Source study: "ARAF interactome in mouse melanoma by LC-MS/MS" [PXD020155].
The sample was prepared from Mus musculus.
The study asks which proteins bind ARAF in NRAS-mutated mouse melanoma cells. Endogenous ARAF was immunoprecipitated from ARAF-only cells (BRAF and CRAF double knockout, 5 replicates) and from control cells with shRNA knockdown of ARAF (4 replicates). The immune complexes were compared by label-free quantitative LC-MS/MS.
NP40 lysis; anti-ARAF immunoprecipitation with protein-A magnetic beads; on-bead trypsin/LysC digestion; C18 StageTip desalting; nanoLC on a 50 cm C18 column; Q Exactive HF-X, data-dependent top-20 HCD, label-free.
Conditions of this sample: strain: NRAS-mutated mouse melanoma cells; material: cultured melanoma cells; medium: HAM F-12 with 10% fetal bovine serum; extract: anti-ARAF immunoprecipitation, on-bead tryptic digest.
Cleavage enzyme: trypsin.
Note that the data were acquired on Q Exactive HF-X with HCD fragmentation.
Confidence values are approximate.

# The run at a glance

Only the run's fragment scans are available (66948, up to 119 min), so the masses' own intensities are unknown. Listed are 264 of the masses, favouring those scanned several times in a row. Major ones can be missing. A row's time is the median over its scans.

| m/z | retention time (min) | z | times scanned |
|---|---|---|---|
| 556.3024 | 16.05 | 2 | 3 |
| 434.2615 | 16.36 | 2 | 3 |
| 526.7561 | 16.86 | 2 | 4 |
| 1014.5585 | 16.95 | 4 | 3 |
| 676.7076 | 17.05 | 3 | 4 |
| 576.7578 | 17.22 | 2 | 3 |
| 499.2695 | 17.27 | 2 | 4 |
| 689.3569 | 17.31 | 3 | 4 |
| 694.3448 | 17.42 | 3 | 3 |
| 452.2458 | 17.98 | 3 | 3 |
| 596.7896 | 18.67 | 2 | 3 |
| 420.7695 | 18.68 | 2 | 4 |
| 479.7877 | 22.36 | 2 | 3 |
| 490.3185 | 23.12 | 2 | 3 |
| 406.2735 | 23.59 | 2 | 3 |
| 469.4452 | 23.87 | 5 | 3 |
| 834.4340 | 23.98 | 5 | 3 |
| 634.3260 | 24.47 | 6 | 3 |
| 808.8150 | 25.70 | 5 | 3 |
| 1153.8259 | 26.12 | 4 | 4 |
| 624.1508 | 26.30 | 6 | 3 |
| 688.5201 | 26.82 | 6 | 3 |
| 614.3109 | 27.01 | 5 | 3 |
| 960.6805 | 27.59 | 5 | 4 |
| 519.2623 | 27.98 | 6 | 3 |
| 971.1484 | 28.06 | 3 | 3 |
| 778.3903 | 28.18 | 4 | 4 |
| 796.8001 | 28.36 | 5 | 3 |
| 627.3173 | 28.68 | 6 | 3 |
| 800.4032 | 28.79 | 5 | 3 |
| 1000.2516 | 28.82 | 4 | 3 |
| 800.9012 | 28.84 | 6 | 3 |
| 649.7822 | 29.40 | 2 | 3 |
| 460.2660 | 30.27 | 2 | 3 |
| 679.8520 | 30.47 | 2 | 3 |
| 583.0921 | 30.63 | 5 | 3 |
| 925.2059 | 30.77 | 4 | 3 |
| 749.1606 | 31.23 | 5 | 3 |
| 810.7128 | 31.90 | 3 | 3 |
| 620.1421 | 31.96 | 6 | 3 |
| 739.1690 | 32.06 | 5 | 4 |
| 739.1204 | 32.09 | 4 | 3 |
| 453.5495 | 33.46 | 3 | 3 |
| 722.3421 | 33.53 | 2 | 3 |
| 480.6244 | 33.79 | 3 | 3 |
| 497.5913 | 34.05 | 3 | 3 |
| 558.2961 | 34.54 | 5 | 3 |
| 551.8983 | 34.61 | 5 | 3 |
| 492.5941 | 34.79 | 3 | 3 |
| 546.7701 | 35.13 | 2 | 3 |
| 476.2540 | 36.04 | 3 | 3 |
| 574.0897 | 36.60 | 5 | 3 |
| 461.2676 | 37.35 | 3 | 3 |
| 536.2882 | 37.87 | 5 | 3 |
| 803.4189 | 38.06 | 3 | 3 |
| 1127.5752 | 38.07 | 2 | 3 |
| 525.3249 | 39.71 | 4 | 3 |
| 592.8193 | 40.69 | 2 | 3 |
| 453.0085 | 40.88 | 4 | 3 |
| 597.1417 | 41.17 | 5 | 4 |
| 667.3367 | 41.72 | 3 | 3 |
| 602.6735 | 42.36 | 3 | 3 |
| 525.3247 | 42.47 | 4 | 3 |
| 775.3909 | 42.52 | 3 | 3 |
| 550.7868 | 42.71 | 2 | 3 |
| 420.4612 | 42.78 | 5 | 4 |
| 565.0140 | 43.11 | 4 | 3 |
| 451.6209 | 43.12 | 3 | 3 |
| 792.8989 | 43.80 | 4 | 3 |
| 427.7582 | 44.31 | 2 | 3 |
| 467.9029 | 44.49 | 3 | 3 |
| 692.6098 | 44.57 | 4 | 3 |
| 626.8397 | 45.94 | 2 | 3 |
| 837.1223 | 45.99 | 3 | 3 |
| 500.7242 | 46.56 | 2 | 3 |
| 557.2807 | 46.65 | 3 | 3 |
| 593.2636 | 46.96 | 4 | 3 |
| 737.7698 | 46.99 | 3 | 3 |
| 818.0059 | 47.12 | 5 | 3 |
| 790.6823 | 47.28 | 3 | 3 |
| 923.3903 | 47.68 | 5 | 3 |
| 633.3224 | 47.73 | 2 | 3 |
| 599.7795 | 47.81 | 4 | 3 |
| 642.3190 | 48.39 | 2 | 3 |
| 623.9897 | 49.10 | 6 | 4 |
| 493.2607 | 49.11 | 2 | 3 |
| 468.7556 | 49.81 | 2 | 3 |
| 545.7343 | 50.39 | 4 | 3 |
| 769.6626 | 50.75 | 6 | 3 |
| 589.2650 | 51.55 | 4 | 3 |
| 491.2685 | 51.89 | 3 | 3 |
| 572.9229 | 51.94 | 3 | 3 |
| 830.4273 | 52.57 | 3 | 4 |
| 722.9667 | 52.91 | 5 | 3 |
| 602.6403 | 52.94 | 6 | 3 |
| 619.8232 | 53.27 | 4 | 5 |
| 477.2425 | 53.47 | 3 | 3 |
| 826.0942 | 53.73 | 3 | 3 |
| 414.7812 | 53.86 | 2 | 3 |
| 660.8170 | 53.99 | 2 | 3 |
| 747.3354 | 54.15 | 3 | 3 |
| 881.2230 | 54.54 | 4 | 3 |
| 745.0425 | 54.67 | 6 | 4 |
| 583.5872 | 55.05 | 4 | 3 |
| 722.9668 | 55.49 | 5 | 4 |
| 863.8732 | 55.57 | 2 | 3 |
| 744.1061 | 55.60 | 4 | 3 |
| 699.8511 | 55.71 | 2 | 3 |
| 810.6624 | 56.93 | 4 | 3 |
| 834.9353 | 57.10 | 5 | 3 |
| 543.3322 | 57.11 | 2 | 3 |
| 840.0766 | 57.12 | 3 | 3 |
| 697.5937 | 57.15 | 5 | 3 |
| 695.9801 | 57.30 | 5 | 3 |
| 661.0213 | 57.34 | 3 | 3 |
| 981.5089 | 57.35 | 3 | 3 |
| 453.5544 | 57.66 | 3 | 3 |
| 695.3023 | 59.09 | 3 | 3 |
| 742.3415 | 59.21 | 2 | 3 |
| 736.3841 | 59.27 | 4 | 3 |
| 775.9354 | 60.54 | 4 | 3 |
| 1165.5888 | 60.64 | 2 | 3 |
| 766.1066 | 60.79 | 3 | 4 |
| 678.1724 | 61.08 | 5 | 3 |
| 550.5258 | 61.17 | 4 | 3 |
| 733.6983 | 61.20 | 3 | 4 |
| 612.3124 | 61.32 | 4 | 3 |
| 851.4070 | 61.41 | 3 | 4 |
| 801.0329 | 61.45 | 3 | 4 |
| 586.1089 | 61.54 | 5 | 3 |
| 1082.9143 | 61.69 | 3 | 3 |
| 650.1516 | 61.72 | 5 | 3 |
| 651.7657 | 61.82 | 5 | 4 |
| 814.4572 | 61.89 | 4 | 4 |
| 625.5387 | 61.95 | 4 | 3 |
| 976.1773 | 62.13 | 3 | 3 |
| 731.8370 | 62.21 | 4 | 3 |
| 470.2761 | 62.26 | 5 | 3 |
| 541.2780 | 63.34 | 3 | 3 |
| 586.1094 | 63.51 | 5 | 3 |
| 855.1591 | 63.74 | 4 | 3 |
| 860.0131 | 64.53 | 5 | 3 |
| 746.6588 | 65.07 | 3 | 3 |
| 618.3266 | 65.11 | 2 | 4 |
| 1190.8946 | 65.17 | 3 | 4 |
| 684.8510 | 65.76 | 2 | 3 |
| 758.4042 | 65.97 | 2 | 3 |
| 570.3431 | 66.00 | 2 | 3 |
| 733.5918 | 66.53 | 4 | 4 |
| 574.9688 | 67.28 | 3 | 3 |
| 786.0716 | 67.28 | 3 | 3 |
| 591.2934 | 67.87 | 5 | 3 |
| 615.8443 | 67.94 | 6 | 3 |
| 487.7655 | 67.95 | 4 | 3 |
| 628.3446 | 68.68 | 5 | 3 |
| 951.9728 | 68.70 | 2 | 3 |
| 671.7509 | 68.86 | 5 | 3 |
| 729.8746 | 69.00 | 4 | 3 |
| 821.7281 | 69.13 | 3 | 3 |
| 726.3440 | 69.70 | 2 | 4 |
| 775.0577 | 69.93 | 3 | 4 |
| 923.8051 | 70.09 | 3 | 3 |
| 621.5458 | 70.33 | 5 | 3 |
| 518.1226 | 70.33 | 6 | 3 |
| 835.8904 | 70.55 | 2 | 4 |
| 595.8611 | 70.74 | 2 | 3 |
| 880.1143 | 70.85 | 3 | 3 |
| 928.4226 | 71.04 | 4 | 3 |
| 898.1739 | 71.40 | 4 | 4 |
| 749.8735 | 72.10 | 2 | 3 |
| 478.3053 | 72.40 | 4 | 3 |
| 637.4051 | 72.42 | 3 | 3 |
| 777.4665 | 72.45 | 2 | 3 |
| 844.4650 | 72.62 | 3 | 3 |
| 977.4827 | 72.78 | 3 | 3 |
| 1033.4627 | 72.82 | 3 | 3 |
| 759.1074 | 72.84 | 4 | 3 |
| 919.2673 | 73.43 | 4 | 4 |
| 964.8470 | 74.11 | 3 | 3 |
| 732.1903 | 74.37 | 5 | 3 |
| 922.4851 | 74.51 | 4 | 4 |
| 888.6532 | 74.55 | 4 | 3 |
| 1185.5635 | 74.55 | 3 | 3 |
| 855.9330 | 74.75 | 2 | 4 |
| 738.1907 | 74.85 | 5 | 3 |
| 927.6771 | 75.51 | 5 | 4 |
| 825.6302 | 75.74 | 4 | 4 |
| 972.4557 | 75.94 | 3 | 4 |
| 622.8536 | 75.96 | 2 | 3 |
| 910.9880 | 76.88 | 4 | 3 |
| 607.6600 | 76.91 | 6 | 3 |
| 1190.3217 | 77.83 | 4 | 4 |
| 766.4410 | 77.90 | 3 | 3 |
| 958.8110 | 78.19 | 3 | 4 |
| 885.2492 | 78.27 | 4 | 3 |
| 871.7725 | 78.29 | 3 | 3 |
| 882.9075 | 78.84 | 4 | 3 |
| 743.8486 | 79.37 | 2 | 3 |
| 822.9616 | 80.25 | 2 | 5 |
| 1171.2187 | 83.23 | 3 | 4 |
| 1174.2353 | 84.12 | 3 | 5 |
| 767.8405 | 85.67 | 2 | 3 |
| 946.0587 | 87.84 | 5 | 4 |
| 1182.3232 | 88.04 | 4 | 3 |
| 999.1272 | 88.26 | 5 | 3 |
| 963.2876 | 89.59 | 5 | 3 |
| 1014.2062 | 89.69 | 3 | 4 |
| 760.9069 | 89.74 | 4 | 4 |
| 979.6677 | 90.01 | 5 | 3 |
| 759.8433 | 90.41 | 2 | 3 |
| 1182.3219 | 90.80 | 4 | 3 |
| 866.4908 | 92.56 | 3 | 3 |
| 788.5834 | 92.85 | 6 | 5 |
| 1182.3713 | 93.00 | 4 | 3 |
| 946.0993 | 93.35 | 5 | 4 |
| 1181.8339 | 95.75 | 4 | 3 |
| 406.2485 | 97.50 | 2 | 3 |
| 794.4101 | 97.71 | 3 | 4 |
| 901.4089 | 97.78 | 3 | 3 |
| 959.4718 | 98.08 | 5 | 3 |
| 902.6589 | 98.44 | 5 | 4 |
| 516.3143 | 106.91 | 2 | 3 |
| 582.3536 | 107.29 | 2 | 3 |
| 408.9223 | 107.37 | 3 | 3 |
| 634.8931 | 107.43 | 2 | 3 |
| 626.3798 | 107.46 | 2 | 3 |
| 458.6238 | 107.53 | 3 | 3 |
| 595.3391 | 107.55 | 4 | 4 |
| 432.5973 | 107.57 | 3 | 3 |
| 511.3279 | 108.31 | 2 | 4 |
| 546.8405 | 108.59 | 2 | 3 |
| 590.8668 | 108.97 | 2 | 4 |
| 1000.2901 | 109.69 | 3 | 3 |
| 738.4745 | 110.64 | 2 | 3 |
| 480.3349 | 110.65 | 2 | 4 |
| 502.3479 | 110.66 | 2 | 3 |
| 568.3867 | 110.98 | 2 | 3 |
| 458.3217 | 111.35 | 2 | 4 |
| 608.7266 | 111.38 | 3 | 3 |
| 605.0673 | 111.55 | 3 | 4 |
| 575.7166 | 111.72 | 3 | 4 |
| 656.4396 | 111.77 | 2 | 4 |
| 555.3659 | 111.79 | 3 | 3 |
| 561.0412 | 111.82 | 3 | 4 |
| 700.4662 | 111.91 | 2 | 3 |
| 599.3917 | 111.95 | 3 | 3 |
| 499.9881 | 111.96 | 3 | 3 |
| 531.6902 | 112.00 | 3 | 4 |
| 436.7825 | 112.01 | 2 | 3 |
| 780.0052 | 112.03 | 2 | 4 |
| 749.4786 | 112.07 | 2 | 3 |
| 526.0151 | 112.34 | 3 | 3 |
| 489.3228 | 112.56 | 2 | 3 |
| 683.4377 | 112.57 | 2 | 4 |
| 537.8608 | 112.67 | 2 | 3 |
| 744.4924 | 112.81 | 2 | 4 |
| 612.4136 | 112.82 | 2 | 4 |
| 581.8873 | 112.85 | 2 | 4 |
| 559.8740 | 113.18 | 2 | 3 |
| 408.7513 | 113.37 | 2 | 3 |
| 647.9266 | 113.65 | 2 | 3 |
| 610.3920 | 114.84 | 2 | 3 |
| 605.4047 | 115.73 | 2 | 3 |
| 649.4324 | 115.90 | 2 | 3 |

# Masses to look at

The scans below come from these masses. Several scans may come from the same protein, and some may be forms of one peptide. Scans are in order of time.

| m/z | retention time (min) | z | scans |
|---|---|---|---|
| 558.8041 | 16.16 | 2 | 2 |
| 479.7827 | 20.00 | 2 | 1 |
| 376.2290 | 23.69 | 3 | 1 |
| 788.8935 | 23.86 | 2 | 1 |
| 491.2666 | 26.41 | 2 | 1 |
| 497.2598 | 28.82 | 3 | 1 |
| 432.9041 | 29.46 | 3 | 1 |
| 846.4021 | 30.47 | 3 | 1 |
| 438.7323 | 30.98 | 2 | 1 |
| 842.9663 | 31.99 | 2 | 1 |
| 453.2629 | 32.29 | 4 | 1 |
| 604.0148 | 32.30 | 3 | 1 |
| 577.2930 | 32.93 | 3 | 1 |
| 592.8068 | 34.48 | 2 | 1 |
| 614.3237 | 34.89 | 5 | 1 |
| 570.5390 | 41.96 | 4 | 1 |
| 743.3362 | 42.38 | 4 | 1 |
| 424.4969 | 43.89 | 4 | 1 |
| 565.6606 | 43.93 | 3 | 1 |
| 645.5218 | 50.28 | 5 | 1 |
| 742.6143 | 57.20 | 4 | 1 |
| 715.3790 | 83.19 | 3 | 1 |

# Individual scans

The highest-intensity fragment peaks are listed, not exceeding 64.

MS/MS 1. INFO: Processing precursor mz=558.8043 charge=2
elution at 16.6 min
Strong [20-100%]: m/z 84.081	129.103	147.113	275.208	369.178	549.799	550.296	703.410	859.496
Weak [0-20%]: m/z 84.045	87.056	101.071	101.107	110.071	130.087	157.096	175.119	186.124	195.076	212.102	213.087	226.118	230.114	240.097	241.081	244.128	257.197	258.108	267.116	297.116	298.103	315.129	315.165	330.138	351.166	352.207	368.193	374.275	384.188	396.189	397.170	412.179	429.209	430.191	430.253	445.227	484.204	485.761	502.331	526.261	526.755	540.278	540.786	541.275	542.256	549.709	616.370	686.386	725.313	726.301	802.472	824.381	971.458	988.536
Annotated peaks:
84.045,imm(E-H2O)
84.081,imm(K-NH3)
87.056,imm(N)
101.071,a1
101.107,imm(K)
129.103,y1-H2O
130.087,y1-NH3
147.113,y1
157.096,int(GV)
226.118,int(GVS-H2O)
230.114,a2
240.097,b2-H2O
241.081,b2-NH3
244.128,int(GVS)
257.197,y2-H2O
258.108,b2
275.208,y2
297.116,b3-H2O
298.103,b3-NH3
315.129,b3
330.138,int(SNQ)
352.207,y6(2+)
374.275,y3
396.189,b4-H2O
397.170,b4-NH3
429.209,int(VSNQ)
430.253,y8(2+)
484.204,b5-NH3
502.331,y4
549.799,precursor-H2O(2+)
550.296,precursor-NH3(2+)
616.370,y5
686.386,y6-NH3
703.410,y6
725.313,b7-H2O
726.301,b7-NH3
802.472,y7
824.381,b8-H2O
859.496,y8
988.536,y9
Best candidate: QEGVSNQVKK
Confidence: high
Runners-up: n/a
Source protein: Ribosome-binding protein 1 (Rrbp1, Q99PL5)

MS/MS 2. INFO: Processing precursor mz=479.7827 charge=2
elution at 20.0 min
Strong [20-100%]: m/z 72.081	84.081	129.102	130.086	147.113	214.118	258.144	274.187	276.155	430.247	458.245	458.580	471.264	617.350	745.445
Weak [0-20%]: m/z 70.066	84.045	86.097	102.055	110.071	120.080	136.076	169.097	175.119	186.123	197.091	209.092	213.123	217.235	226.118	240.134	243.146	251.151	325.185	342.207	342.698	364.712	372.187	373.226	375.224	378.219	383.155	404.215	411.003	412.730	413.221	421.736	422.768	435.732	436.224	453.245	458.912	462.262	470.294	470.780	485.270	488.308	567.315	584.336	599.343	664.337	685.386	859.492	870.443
Annotated peaks:
72.081,imm(V)
84.045,imm(E-H2O)
84.081,imm(K-NH3)
86.097,imm(L/I)
102.055,imm(E)
129.102,y1-H2O
130.086,y1-NH3
147.113,y1
186.123,a2
197.091,b2-NH3
214.118,b2
243.146,int(NK)
258.144,y2-H2O
276.155,y2
325.185,b3-NH3
364.712,y6-NH3(2+)
372.187,int(NKE)
373.226,y6(2+)
375.224,y3
421.736,y7-NH3(2+)
430.247,y7(2+)
453.245,b4-H2O
470.294,y4-H2O
470.780,precursor-H2O(2+)
485.270,int(NKEL)
488.308,y4
567.315,b5-NH3
584.336,b5
599.343,y5-H2O
617.350,y5
745.445,y6
859.492,y7
Best candidate: VNKELVEK
Confidence: high
Runners-up: n/a
Source protein: Ribosome-binding protein 1 (Rrbp1, Q99PL5)

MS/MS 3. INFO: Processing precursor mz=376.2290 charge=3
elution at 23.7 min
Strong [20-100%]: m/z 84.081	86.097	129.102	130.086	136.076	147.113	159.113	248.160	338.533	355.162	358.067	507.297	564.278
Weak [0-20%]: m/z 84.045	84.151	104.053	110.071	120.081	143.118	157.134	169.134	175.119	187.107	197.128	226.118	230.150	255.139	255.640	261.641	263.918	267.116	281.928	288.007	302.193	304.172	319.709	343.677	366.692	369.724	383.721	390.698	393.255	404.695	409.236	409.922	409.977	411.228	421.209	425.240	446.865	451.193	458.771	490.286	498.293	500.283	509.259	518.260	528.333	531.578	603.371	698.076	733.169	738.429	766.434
Annotated peaks:
84.081,imm(K-NH3)
86.097,imm(L/I)
110.071,imm(H)
129.102,y1-H2O
130.086,y1-NH3
136.076,imm(Y)
147.113,y1
230.150,y2-H2O
248.160,y2
302.193,b5(2+)
338.533,y8(3+)
409.236,y6(2+)
411.228,y3
458.771,y7(2+)
490.286,int(PVRH)
498.293,y8-H2O(2+)
507.297,y8(2+)
603.371,b5
766.434,int(PVRHLY)
Best candidate: IPVRHLYTK
Confidence: high
Runners-up: n/a
Source protein: Heterogeneous nuclear ribonucleoprotein U (Hnrnpu, Q8VEK3)

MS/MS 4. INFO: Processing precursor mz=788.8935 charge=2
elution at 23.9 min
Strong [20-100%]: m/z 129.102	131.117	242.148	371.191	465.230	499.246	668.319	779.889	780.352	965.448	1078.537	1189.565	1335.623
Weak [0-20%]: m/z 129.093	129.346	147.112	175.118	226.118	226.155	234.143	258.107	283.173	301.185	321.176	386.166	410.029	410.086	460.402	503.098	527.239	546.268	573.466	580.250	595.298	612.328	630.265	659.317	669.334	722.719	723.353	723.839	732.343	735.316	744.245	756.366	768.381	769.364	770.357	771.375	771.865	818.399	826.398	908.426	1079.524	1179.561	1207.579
Annotated peaks:
129.102,y1-H2O
147.112,y1
234.143,y2
242.148,b2
258.107,int(QE)
321.176,y3
371.191,b3
386.166,int(QEQ)
465.230,y5
499.246,b4
580.250,y6
595.298,b5-NH3
612.328,b5
659.317,y13-H2O(2+)
668.319,y13(2+)
723.353,y14-H2O(2+)
723.839,y14-NH3(2+)
732.343,y14(2+)
779.889,precursor-H2O(2+)
908.426,y9
965.448,y10
1078.537,y11
1189.565,y12-NH3
1335.623,y13
Best candidate: LQEQLGKAEDGSSSK
Confidence: high
Runners-up: n/a
Source protein: Ribosome-binding protein 1 (Rrbp1, Q99PL5)

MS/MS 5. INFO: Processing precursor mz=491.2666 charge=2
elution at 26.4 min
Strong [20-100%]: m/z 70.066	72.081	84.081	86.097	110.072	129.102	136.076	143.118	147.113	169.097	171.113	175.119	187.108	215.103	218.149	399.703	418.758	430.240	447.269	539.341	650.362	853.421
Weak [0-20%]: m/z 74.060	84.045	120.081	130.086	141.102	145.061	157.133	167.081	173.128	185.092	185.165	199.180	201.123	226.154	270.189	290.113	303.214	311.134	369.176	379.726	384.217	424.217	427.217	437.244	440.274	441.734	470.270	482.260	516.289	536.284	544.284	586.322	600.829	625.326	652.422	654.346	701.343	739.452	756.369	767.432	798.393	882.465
Annotated peaks:
72.081,imm(V)
84.045,imm(E-H2O)
84.081,imm(K-NH3)
86.097,imm(L/I)
129.102,y1-H2O
130.086,y1-NH3
136.076,imm(Y)
147.113,y1
187.108,a2
215.103,b2
384.217,y6(2+)
441.734,y7(2+)
482.260,precursor-H2O(2+)
654.346,y5
767.432,y6
882.465,y7
Best candidate: VDLSEKYK
Confidence: high
Runners-up: n/a
Source protein: Matrin-3 (Matr3, Q8K310)

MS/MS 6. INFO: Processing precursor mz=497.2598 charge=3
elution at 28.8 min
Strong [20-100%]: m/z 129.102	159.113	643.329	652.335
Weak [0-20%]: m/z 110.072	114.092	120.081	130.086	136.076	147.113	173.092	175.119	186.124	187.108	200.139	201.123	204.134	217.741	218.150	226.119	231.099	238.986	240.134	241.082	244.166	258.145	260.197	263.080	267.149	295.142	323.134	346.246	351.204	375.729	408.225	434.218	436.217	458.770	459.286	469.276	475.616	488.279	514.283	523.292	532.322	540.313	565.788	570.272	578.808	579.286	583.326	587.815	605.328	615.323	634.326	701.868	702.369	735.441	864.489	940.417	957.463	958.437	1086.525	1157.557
Annotated peaks:
129.102,y1-H2O
130.086,y1-NH3
147.113,y1
159.113,a2
187.108,b2
200.139,y2-H2O
201.123,y2-NH3
218.150,y2
346.246,y3
458.770,y7(2+)
514.283,y8-H2O(2+)
523.292,y8(2+)
532.322,y4
578.808,y9-H2O(2+)
587.815,y9(2+)
643.329,y10-H2O(2+)
652.335,y10(2+)
701.868,y11(2+)
702.369,y11(2+) iso1
958.437,b8
Best candidate: SVEEEERVWKAK
Confidence: high
Runners-up: n/a
Source protein: Ribosome-binding protein 1 (Rrbp1, Q99PL5)

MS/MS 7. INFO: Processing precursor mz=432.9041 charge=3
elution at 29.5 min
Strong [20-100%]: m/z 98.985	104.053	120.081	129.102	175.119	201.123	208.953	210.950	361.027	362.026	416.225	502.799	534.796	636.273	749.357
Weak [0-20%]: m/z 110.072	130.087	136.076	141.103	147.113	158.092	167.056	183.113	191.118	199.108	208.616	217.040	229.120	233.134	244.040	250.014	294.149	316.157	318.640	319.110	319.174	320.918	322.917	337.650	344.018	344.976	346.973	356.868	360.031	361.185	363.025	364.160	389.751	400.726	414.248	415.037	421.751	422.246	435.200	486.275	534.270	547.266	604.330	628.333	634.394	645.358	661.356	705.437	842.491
Annotated peaks:
104.053,imm(M)
110.072,imm(H)
129.102,y1-H2O
130.087,y1-NH3
147.113,y1
201.123,a2
229.120,b2
294.149,y2
356.868,y9(3+)
364.160,int(PEH)
389.751,y7-CH4SO(2+)
421.751,y7(2+)
422.246,y3
435.200,int(PEHA)
486.275,y8(2+)
502.799,y9-CH4SO(2+)
534.270,int(PEHAV)
534.796,y9(2+)
634.394,y5
705.437,y6
842.491,y7
Best candidate: DLPEHAVLKM(ox)K
Confidence: high
Runners-up: n/a
Source protein: Heterogeneous nuclear ribonucleoprotein U (Hnrnpu, Q8VEK3)

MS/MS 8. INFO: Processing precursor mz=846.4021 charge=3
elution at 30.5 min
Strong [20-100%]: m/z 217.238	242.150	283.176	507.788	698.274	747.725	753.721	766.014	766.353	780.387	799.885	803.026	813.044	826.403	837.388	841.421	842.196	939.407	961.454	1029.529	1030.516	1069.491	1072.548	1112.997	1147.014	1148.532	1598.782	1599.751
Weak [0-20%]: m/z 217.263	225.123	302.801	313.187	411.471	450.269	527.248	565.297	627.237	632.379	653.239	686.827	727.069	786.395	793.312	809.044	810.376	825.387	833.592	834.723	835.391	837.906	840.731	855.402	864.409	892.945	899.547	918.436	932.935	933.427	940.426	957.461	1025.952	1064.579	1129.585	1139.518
Annotated peaks:
225.123,b2-NH3
242.150,b2
313.187,b3
450.269,y8(2+)
507.788,y9(2+)
565.297,y10(2+)
766.014,y21(3+)
766.353,y21(3+) iso1
799.885,y14(2+)
810.376,b8
840.731,precursor-NH3(3+)
855.402,y15-H2O(2+)
864.409,y15(2+)
899.547,y8
932.935,y16(2+)
939.407,b9
961.454,y17(2+)
1069.491,y19(2+)
1112.997,y20(2+)
1129.585,y10
1139.518,y21-H2O(2+)
1148.532,y21(2+)
1598.782,y14
Best candidate: LQASSEGHEPQEDDDLAQRGQVK
Confidence: fairly high
Runners-up: n/a
Source protein: Small ribosomal subunit protein mS23 (Mrps23, Q8VE22)

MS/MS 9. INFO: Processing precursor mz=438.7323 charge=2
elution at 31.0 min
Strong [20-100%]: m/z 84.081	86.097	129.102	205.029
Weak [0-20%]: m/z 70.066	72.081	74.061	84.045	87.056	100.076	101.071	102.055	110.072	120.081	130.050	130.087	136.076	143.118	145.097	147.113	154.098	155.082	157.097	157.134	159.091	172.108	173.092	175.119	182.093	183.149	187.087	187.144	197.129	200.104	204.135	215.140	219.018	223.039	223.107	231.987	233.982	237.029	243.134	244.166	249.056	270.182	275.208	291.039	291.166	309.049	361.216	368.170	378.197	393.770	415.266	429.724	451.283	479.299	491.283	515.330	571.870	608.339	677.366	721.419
Annotated peaks:
84.045,imm(Q-NH3)
84.081,imm(K-NH3)
86.097,imm(L/I)
101.071,a1
129.102,y1-H2O
130.087,y1-NH3
147.113,y1
159.091,imm(W)
172.108,a2
182.093,b2-H2O
200.104,b2
204.135,y2
291.166,y3
368.170,b3-H2O
378.197,y4
429.724,precursor-H2O(2+)
491.283,y5
677.366,y6
Best candidate: QAWISSGK
Confidence: high
Runners-up: n/a
Source protein: Copper homeostasis protein cutC homolog (Cutc, Q9D8X1)

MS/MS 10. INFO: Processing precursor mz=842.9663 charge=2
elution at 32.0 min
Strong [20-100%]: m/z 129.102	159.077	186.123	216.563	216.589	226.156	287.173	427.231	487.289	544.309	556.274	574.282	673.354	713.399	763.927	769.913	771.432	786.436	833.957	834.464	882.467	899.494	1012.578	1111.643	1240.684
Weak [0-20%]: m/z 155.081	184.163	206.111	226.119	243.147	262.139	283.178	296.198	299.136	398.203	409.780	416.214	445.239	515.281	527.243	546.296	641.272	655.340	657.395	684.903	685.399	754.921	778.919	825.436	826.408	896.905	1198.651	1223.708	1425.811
Annotated peaks:
129.102,y1-H2O
155.081,int(GP)
159.077,b2
186.123,int(GK)
226.156,int(PK)
262.139,y2
283.178,int(GPK)
287.173,int(TGK)
299.136,b4-H2O
398.203,int(GPKD)
416.214,int(TGKE)
427.231,b5-H2O
445.239,b5
487.289,y4
544.309,y5
556.274,b6-H2O
574.282,b6
655.340,b7-H2O
657.395,y6
673.354,b7
684.903,y12(2+)
685.399,y12(2+) iso1
713.399,y13(2+)
754.921,y14-H2O(2+)
763.927,y14(2+)
769.913,b15(2+)
771.432,y7
786.436,b8
833.957,precursor-H2O(2+)
834.464,precursor-NH3(2+)
882.467,y8-NH3
899.494,y8
1012.578,y9
1111.643,y10
1198.651,b12
1240.684,y11
1425.811,y13
Best candidate: SATGKEVLQNLGPKDK
Confidence: high
Runners-up: n/a
Source protein: Dihydropyrimidinase-like 3 (Dpysl3, E9PWE8)

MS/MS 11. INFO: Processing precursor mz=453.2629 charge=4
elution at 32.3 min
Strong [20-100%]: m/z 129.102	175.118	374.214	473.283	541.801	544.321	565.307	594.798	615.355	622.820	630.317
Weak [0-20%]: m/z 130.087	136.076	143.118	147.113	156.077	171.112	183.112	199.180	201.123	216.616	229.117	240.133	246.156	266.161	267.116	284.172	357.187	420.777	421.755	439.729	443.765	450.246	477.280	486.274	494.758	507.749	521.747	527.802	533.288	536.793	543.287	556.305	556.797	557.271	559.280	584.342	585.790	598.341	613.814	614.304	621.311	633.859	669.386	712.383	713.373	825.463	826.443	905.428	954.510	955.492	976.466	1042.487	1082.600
Annotated peaks:
175.118,y1
240.133,b2-NH3
246.156,y2
357.187,y3-NH3
374.214,y3
473.283,y4
477.280,b8(2+)
533.288,b9-NH3(2+)
541.801,b9(2+)
544.321,y5
598.341,b10(2+)
615.355,y6
633.859,b11(2+)
669.386,b12(2+)
712.383,y13-NH3(2+)
1082.600,b9
Best candidate: KQLVAREQEIAAVQAR
Confidence: high
Runners-up: n/a
Source protein: Ribosome-binding protein 1 (Rrbp1, Q99PL5)

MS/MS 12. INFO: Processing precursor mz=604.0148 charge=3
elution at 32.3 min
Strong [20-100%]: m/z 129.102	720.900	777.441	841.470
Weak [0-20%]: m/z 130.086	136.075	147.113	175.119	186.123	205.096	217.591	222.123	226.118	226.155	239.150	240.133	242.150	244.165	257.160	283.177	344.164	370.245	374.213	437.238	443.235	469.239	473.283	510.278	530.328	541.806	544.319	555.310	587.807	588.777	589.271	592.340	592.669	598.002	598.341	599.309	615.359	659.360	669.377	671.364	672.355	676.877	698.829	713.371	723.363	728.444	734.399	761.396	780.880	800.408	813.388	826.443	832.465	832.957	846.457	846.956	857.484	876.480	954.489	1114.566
Same neutral mass as scan 11, in a different charge state and at about the same time. The peaks in common include scan 11's b9(2+), b10(2+), b12(2+), y1, y3, y4, y5 and y6.
Annotated peaks:
175.119,y1
226.155,b4-H2O(2+)
239.150,b2-H2O
240.133,b2-NH3
242.150,int(QL)
257.160,b2
370.245,b3
374.213,y3
473.283,y4
541.806,b9(2+)
544.319,y5
598.341,b10(2+)
615.359,y6
669.377,b12(2+)
671.364,y12(2+)
720.900,y13(2+)
728.444,y7
777.441,y14(2+)
832.465,y15-H2O(2+)
832.957,y15-NH3(2+)
841.470,y15(2+)
857.484,y8
Best candidate: KQLVAREQEIAAVQAR
Confidence: high
Runners-up: n/a
Source protein: Ribosome-binding protein 1 (Rrbp1, Q99PL5)

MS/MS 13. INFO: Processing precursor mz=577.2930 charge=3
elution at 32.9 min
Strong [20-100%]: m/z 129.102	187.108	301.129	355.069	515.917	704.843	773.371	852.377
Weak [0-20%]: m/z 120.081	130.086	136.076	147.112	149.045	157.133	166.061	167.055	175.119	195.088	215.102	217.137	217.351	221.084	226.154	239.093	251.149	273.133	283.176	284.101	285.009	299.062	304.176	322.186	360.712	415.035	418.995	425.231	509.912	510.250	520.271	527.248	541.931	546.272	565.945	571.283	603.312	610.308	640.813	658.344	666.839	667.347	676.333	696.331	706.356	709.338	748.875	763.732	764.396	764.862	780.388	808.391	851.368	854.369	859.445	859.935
Annotated peaks:
120.081,imm(F)
157.133,a2
175.119,y1
304.176,b3-H2O
322.186,b3
360.712,y5(2+)
425.231,y6(2+)
515.917,y13(3+)
571.283,precursor-H2O(3+)
640.813,y10(2+)
676.333,y11(2+)
696.331,y12-NH3(2+)
704.843,y12(2+)
764.862,y13-NH3(2+)
773.371,y13(2+)
Best candidate: ALHGAQTSDEERFLR
Confidence: high
Runners-up: n/a
Source protein: SRA stem-loop-interacting RNA-binding protein, mitochondrial (Slirp, Q9D8T7)

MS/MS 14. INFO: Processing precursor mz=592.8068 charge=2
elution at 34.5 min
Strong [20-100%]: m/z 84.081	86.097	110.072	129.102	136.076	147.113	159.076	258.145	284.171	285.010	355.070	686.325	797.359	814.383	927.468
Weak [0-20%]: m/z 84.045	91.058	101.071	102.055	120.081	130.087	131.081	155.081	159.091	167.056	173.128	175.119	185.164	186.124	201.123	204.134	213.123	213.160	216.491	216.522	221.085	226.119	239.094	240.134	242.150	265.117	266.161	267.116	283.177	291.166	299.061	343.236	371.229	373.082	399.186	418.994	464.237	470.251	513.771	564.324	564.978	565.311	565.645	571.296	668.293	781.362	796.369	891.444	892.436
Annotated peaks:
84.045,imm(Q-NH3)
84.081,imm(K-NH3)
86.097,imm(L/I)
101.071,imm(Q)
110.072,imm(H)
129.102,y1-H2O
130.087,y1-NH3
131.081,a2
147.113,y1
159.076,b2
159.091,imm(W)
185.164,int(VI-CO)
213.160,int(VI)
240.134,b3-H2O
242.150,int(IQ)
258.145,b3
266.161,y2-H2O
284.171,y2
343.236,a4
371.229,b4
399.186,y6-NH3(2+)
464.237,y7(2+)
470.251,y3
513.771,y8(2+)
571.296,y4
686.325,y5
796.369,y6-H2O
797.359,y6-NH3
814.383,y6
927.468,y7
Best candidate: TGVIQDTWHK
Confidence: high
Runners-up: n/a
Source protein: Ribosome-binding protein 1 (Rrbp1, Q99PL5)

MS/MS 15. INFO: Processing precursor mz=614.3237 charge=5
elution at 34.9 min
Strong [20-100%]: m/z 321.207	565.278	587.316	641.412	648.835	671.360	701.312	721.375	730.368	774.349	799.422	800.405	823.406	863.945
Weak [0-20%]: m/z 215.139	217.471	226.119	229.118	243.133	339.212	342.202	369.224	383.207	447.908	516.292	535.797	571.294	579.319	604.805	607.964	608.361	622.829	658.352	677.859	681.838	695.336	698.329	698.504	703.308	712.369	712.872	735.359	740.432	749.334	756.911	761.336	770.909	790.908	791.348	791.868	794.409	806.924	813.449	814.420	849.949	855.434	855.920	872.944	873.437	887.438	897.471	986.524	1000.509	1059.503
Annotated peaks:
215.139,b2
321.207,y5(2+)
447.908,y13(3+)
535.797,y10(2+)
579.319,y11(2+)
622.829,y12(2+)
641.412,y5
671.360,y13(2+)
677.859,b12(2+)
712.369,b13-H2O(2+)
712.872,b13-NH3(2+)
721.375,b13(2+)
770.909,b14(2+)
790.908,b15-NH3(2+)
799.422,b15(2+)
813.449,y7
814.420,y24(3+)
855.434,b16-NH3(2+)
863.945,b16(2+)
Best candidate: TLRQQTSSRPQASVGEPSSSGLGDPRLQK
Confidence: fairly high
Runners-up: n/a
Source protein: Zinc finger CCCH domain-containing protein 4 (Zc3h4, Q6ZPZ3)
Probably mixed in: VEIIANDQGNR (2+), giving b2 229.118, b3 342.202, y6 703.308, y7 774.349, y9 1000.509

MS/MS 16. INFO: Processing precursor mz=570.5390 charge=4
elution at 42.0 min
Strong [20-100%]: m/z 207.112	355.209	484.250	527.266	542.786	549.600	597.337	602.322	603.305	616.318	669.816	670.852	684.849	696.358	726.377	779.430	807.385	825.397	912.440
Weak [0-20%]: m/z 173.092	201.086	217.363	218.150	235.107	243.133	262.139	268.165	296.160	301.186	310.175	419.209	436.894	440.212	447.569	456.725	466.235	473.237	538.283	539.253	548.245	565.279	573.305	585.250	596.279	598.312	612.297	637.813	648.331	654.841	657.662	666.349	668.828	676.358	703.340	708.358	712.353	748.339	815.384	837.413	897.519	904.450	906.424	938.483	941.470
Annotated peaks: none
Best candidate: not identified

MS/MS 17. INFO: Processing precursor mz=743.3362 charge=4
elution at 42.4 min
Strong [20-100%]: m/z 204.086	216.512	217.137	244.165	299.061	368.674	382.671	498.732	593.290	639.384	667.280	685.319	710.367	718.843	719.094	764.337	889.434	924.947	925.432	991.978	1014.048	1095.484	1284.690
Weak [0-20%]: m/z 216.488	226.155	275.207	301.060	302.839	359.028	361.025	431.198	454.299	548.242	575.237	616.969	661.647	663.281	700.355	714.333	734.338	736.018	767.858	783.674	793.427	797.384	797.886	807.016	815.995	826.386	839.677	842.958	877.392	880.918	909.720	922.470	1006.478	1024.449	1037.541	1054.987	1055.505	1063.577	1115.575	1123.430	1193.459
Annotated peaks:
226.155,y2-H2O
244.165,y2
382.671,b6-H3PO4(2+)
431.198,b7-H3PO4(2+)
454.299,y4
548.242,b9-H3PO4(2+)
593.290,y16(3+)
616.969,y17(3+)
639.384,y6
667.280,b5-H3PO4
718.843,precursor-H3PO4(4+)
719.094,precursor-H3PO4(4+) iso1
736.018,y20(3+)
764.337,b6-H3PO4
797.384,y14(2+)
797.886,y14(2+) iso1
815.995,b20(3+)
839.677,b21(3+)
880.918,y16-NH3(2+)
889.434,y16(2+)
909.720,b23(3+)
924.947,y17(2+)
1006.478,y18(2+)
1024.449,b8-H3PO4
1037.541,y10
1095.484,b9-H3PO4
1193.459,b9
Best candidate: YRDYS(ph)PPYAPSHQQYSSSHNAPLPK
Confidence: fairly high
Runners-up: n/a
Source protein: Zinc finger CCCH domain-containing protein 4 (Zc3h4, Q6ZPZ3)

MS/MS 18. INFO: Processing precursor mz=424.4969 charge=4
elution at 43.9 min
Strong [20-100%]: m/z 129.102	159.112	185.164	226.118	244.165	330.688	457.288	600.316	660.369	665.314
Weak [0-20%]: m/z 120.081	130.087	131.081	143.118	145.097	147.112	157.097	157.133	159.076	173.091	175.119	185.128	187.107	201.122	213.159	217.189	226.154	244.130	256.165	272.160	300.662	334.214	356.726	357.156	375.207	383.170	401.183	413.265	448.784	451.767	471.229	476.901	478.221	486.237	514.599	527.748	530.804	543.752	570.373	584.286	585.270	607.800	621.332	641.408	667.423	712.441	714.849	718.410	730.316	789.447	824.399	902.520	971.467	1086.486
Annotated peaks:
129.102,y1-H2O
130.087,y1-NH3
147.112,y1
356.726,y7(2+)
383.170,b3-NH3
413.265,y8(2+)
448.784,y9(2+)
457.288,y4
471.229,b4
570.373,y5
585.270,b5
641.408,y6
712.441,y7
Best candidate: QRDANLTALAAIGPRK
Confidence: fairly high
Runners-up: n/a
Source protein: TATA-box binding protein associated factor 4 (Taf4, E9QAP7)
Probably mixed in: GVIVDKDFSHPQMPK (4+), giving b2 157.097, y2 244.165, y3 375.207, y5 600.316, y7 824.399, y8 971.467

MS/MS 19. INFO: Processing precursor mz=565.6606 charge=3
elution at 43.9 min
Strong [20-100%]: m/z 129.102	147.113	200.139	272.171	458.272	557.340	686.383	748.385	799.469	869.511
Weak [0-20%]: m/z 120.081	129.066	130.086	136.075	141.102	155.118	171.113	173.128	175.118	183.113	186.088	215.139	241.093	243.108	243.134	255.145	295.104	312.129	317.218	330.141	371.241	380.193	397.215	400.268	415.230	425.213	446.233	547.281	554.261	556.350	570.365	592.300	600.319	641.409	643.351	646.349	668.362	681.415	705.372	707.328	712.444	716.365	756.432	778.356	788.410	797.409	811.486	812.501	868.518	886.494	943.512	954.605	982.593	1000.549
The same neutral mass as scan 18, at another charge and at about the same time. Recurring here: that scan's y1, y5, y6 and y7.
Annotated peaks:
129.102,y1-H2O
130.086,y1-NH3
147.113,y1
400.268,y3
570.365,y5
641.409,y6
712.444,y7
Best candidate: QRDANLTALAAIGPRK
Confidence: fairly high
Runners-up: n/a
Source protein: TATA-box binding protein associated factor 4 (Taf4, E9QAP7)
Probably mixed in: AGGGSIEVSVPR (2+), giving b2 129.066, y1 175.118, b3 186.088, b4 243.108, y2 272.171, b5 330.141, y3 371.241, y4 458.272, y5 557.340, y6 686.383, y7 799.469, y8 886.494

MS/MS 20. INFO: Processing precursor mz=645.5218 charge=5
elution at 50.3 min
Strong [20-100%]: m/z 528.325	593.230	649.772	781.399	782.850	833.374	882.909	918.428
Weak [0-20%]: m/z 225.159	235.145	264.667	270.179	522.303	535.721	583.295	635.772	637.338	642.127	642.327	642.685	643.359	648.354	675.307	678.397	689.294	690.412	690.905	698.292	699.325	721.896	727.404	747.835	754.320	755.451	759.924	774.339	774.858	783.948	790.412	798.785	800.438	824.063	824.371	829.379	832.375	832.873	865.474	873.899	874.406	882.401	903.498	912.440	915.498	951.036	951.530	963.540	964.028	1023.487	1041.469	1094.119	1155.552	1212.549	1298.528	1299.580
Annotated peaks:
264.667,y4(2+)
528.325,y4
535.721,b9(2+)
593.230,b10(2+)
642.127,precursor-NH3(5+)
642.327,precursor-NH3(5+) iso1
642.685,y17(3+)
649.772,b11(2+)
689.294,b6
698.292,b12(2+)
727.404,y13(2+)
747.835,b13(2+)
755.451,y6
783.948,y14(2+)
829.379,b14(2+)
865.474,y15(2+)
963.540,y17(2+)
1298.528,b11
Best candidate: RGWDSSHEDDLPVYLARPGTTDQVPRQK
Confidence: fairly high
Runners-up: n/a
Source protein: Dihydropyrimidinase-like 3 (Dpysl3, E9PWE8)

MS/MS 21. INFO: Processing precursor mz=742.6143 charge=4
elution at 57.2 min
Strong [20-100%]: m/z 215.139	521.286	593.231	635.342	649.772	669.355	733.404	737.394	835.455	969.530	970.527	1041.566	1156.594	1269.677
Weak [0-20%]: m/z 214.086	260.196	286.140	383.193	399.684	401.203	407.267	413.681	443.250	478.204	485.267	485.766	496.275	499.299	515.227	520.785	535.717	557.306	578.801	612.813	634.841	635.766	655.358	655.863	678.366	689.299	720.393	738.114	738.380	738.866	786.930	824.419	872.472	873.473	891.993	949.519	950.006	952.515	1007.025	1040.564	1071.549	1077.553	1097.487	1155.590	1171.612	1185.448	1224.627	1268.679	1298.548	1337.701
Compared with scan 20, the neutral mass is about 256.14 Da lighter. Recurring here: scan 20's b6, b9(2+), b10(2+), b11 and b11(2+). Shifted by that mass, divided by the ion's charge: that scan's y6 to 499.299 (y4 here), y14(2+) to 655.863 (y12(2+) here), y15(2+) to 737.394 (y13(2+) here), y17(2+) to 835.455 (y15(2+) here), y17(3+) to 557.306 (y15(3+) here).
Annotated peaks:
413.681,b7(2+)
478.204,b8(2+)
499.299,y4
535.717,b9(2+)
557.306,y15(3+)
593.231,b10(2+)
649.772,b11(2+)
655.863,y12(2+)
689.299,b6
737.394,y13(2+)
738.114,precursor-H2O(4+)
786.930,y14(2+)
835.455,y15(2+)
891.993,y16(2+)
949.519,y17(2+)
1007.025,y18(2+)
1071.549,y19(2+)
1185.448,b10
1298.548,b11
Best candidate: RGWDSSHEDDLPVYLARPGTTDQVPR
Confidence: fairly high
Runners-up: n/a
Source protein: Dihydropyrimidinase-like 3 (Dpysl3, E9PWE8)

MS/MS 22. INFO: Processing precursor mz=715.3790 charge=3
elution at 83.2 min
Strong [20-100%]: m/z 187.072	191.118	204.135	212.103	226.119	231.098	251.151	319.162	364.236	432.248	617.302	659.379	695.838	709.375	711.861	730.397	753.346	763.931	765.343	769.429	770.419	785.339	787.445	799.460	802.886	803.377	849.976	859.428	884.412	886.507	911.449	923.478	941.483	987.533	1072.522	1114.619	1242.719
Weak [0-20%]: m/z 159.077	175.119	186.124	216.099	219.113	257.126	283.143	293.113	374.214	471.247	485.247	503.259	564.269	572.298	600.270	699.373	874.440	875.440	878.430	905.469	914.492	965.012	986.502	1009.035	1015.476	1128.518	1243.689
Annotated peaks:
186.124,y2-H2O
204.135,y2
216.099,b2
257.126,int(AAN)
319.162,y3
432.248,y4
564.269,b11-H2O(2+)
600.270,b6-H2O
659.379,y6
709.375,precursor-H2O(3+)
763.931,y14(2+)
769.429,y7-H2O
770.419,y7-NH3
785.339,b8-H2O
787.445,y7
799.460,y15(2+)
849.976,y16(2+)
884.412,b9-H2O
886.507,y8
914.492,y17(2+)
965.012,y18(2+)
1114.619,y10
1128.518,b11-NH3
1242.719,y11
Best candidate: QSTETAANVKDLVQNLLDGK
Confidence: high
Runners-up: n/a
Source protein: TATA-box binding protein associated factor 4 (Taf4, E9QAP7)

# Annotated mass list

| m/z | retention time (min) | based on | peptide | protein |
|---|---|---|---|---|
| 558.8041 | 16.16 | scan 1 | QEGVSNQVKK | Rrbp1 |
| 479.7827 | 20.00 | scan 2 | VNKELVEK | Rrbp1 |
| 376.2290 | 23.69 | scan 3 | IPVRHLYTK | Hnrnpu |
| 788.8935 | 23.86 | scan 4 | LQEQLGKAEDGSSSK | Rrbp1 |
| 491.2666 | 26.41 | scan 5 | VDLSEKYK | Matr3 |
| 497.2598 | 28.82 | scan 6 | SVEEEERVWKAK | Rrbp1 |
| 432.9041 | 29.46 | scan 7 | DLPEHAVLKM(ox)K | Hnrnpu |
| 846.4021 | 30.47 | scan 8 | LQASSEGHEPQEDDDLAQRGQVK | Mrps23 |
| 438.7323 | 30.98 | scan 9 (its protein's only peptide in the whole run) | QAWISSGK | Cutc (rests on one peptide) |
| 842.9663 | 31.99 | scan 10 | SATGKEVLQNLGPKDK | Dpysl3 |
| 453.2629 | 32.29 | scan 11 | KQLVAREQEIAAVQAR | Rrbp1 |
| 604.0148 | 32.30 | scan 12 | KQLVAREQEIAAVQAR | Rrbp1 |
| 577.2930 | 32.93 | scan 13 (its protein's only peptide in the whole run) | ALHGAQTSDEERFLR | Slirp (rests on one peptide) |
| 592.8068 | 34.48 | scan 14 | TGVIQDTWHK | Rrbp1 |
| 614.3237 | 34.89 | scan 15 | TLRQQTSSRPQASVGEPSSSGLGDPRLQK | Zc3h4 |
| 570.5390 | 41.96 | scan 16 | unknown | - |
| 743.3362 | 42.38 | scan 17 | YRDYS(ph)PPYAPSHQQYSSSHNAPLPK | Zc3h4 |
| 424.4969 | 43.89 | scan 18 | QRDANLTALAAIGPRK | Taf4 |
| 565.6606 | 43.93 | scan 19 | QRDANLTALAAIGPRK | Taf4 |
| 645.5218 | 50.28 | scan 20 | RGWDSSHEDDLPVYLARPGTTDQVPRQK | Dpysl3 |
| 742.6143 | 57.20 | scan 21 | RGWDSSHEDDLPVYLARPGTTDQVPR | Dpysl3 |
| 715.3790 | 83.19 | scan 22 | QSTETAANVKDLVQNLLDGK | Taf4 |

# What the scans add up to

- Scans 1, 2, 4, 6, 11, 12 and 14: 6 peptides of Ribosome-binding protein 1 (Rrbp1, Q99PL5). These scans cover residues 753-762, 881-890, 949-964, 1037-1044, 1347-1358 and 1586-1600 of its 1605 residues.
- Scans 3 and 7: 2 peptides of Heterogeneous nuclear ribonucleoprotein U (Hnrnpu, Q8VEK3). These scans cover residues 320-328 and 603-613 of its 800 residues.
- Scans 10, 20 and 21: 3 peptides of Dihydropyrimidinase-like 3 (Dpysl3, E9PWE8). These scans cover residues 6-33 and 111-126 of its 683 residues.
- Scans 15 and 17: 2 peptides of Zinc finger CCCH domain-containing protein 4 (Zc3h4, Q6ZPZ3). These scans cover residues 155-179 and 832-860 of its 1304 residues.
- Scans 18, 19 and 22: 2 peptides of TATA-box binding protein associated factor 4 (Taf4, E9QAP7). These scans cover residues 570-589 and 958-973 of its 1042 residues.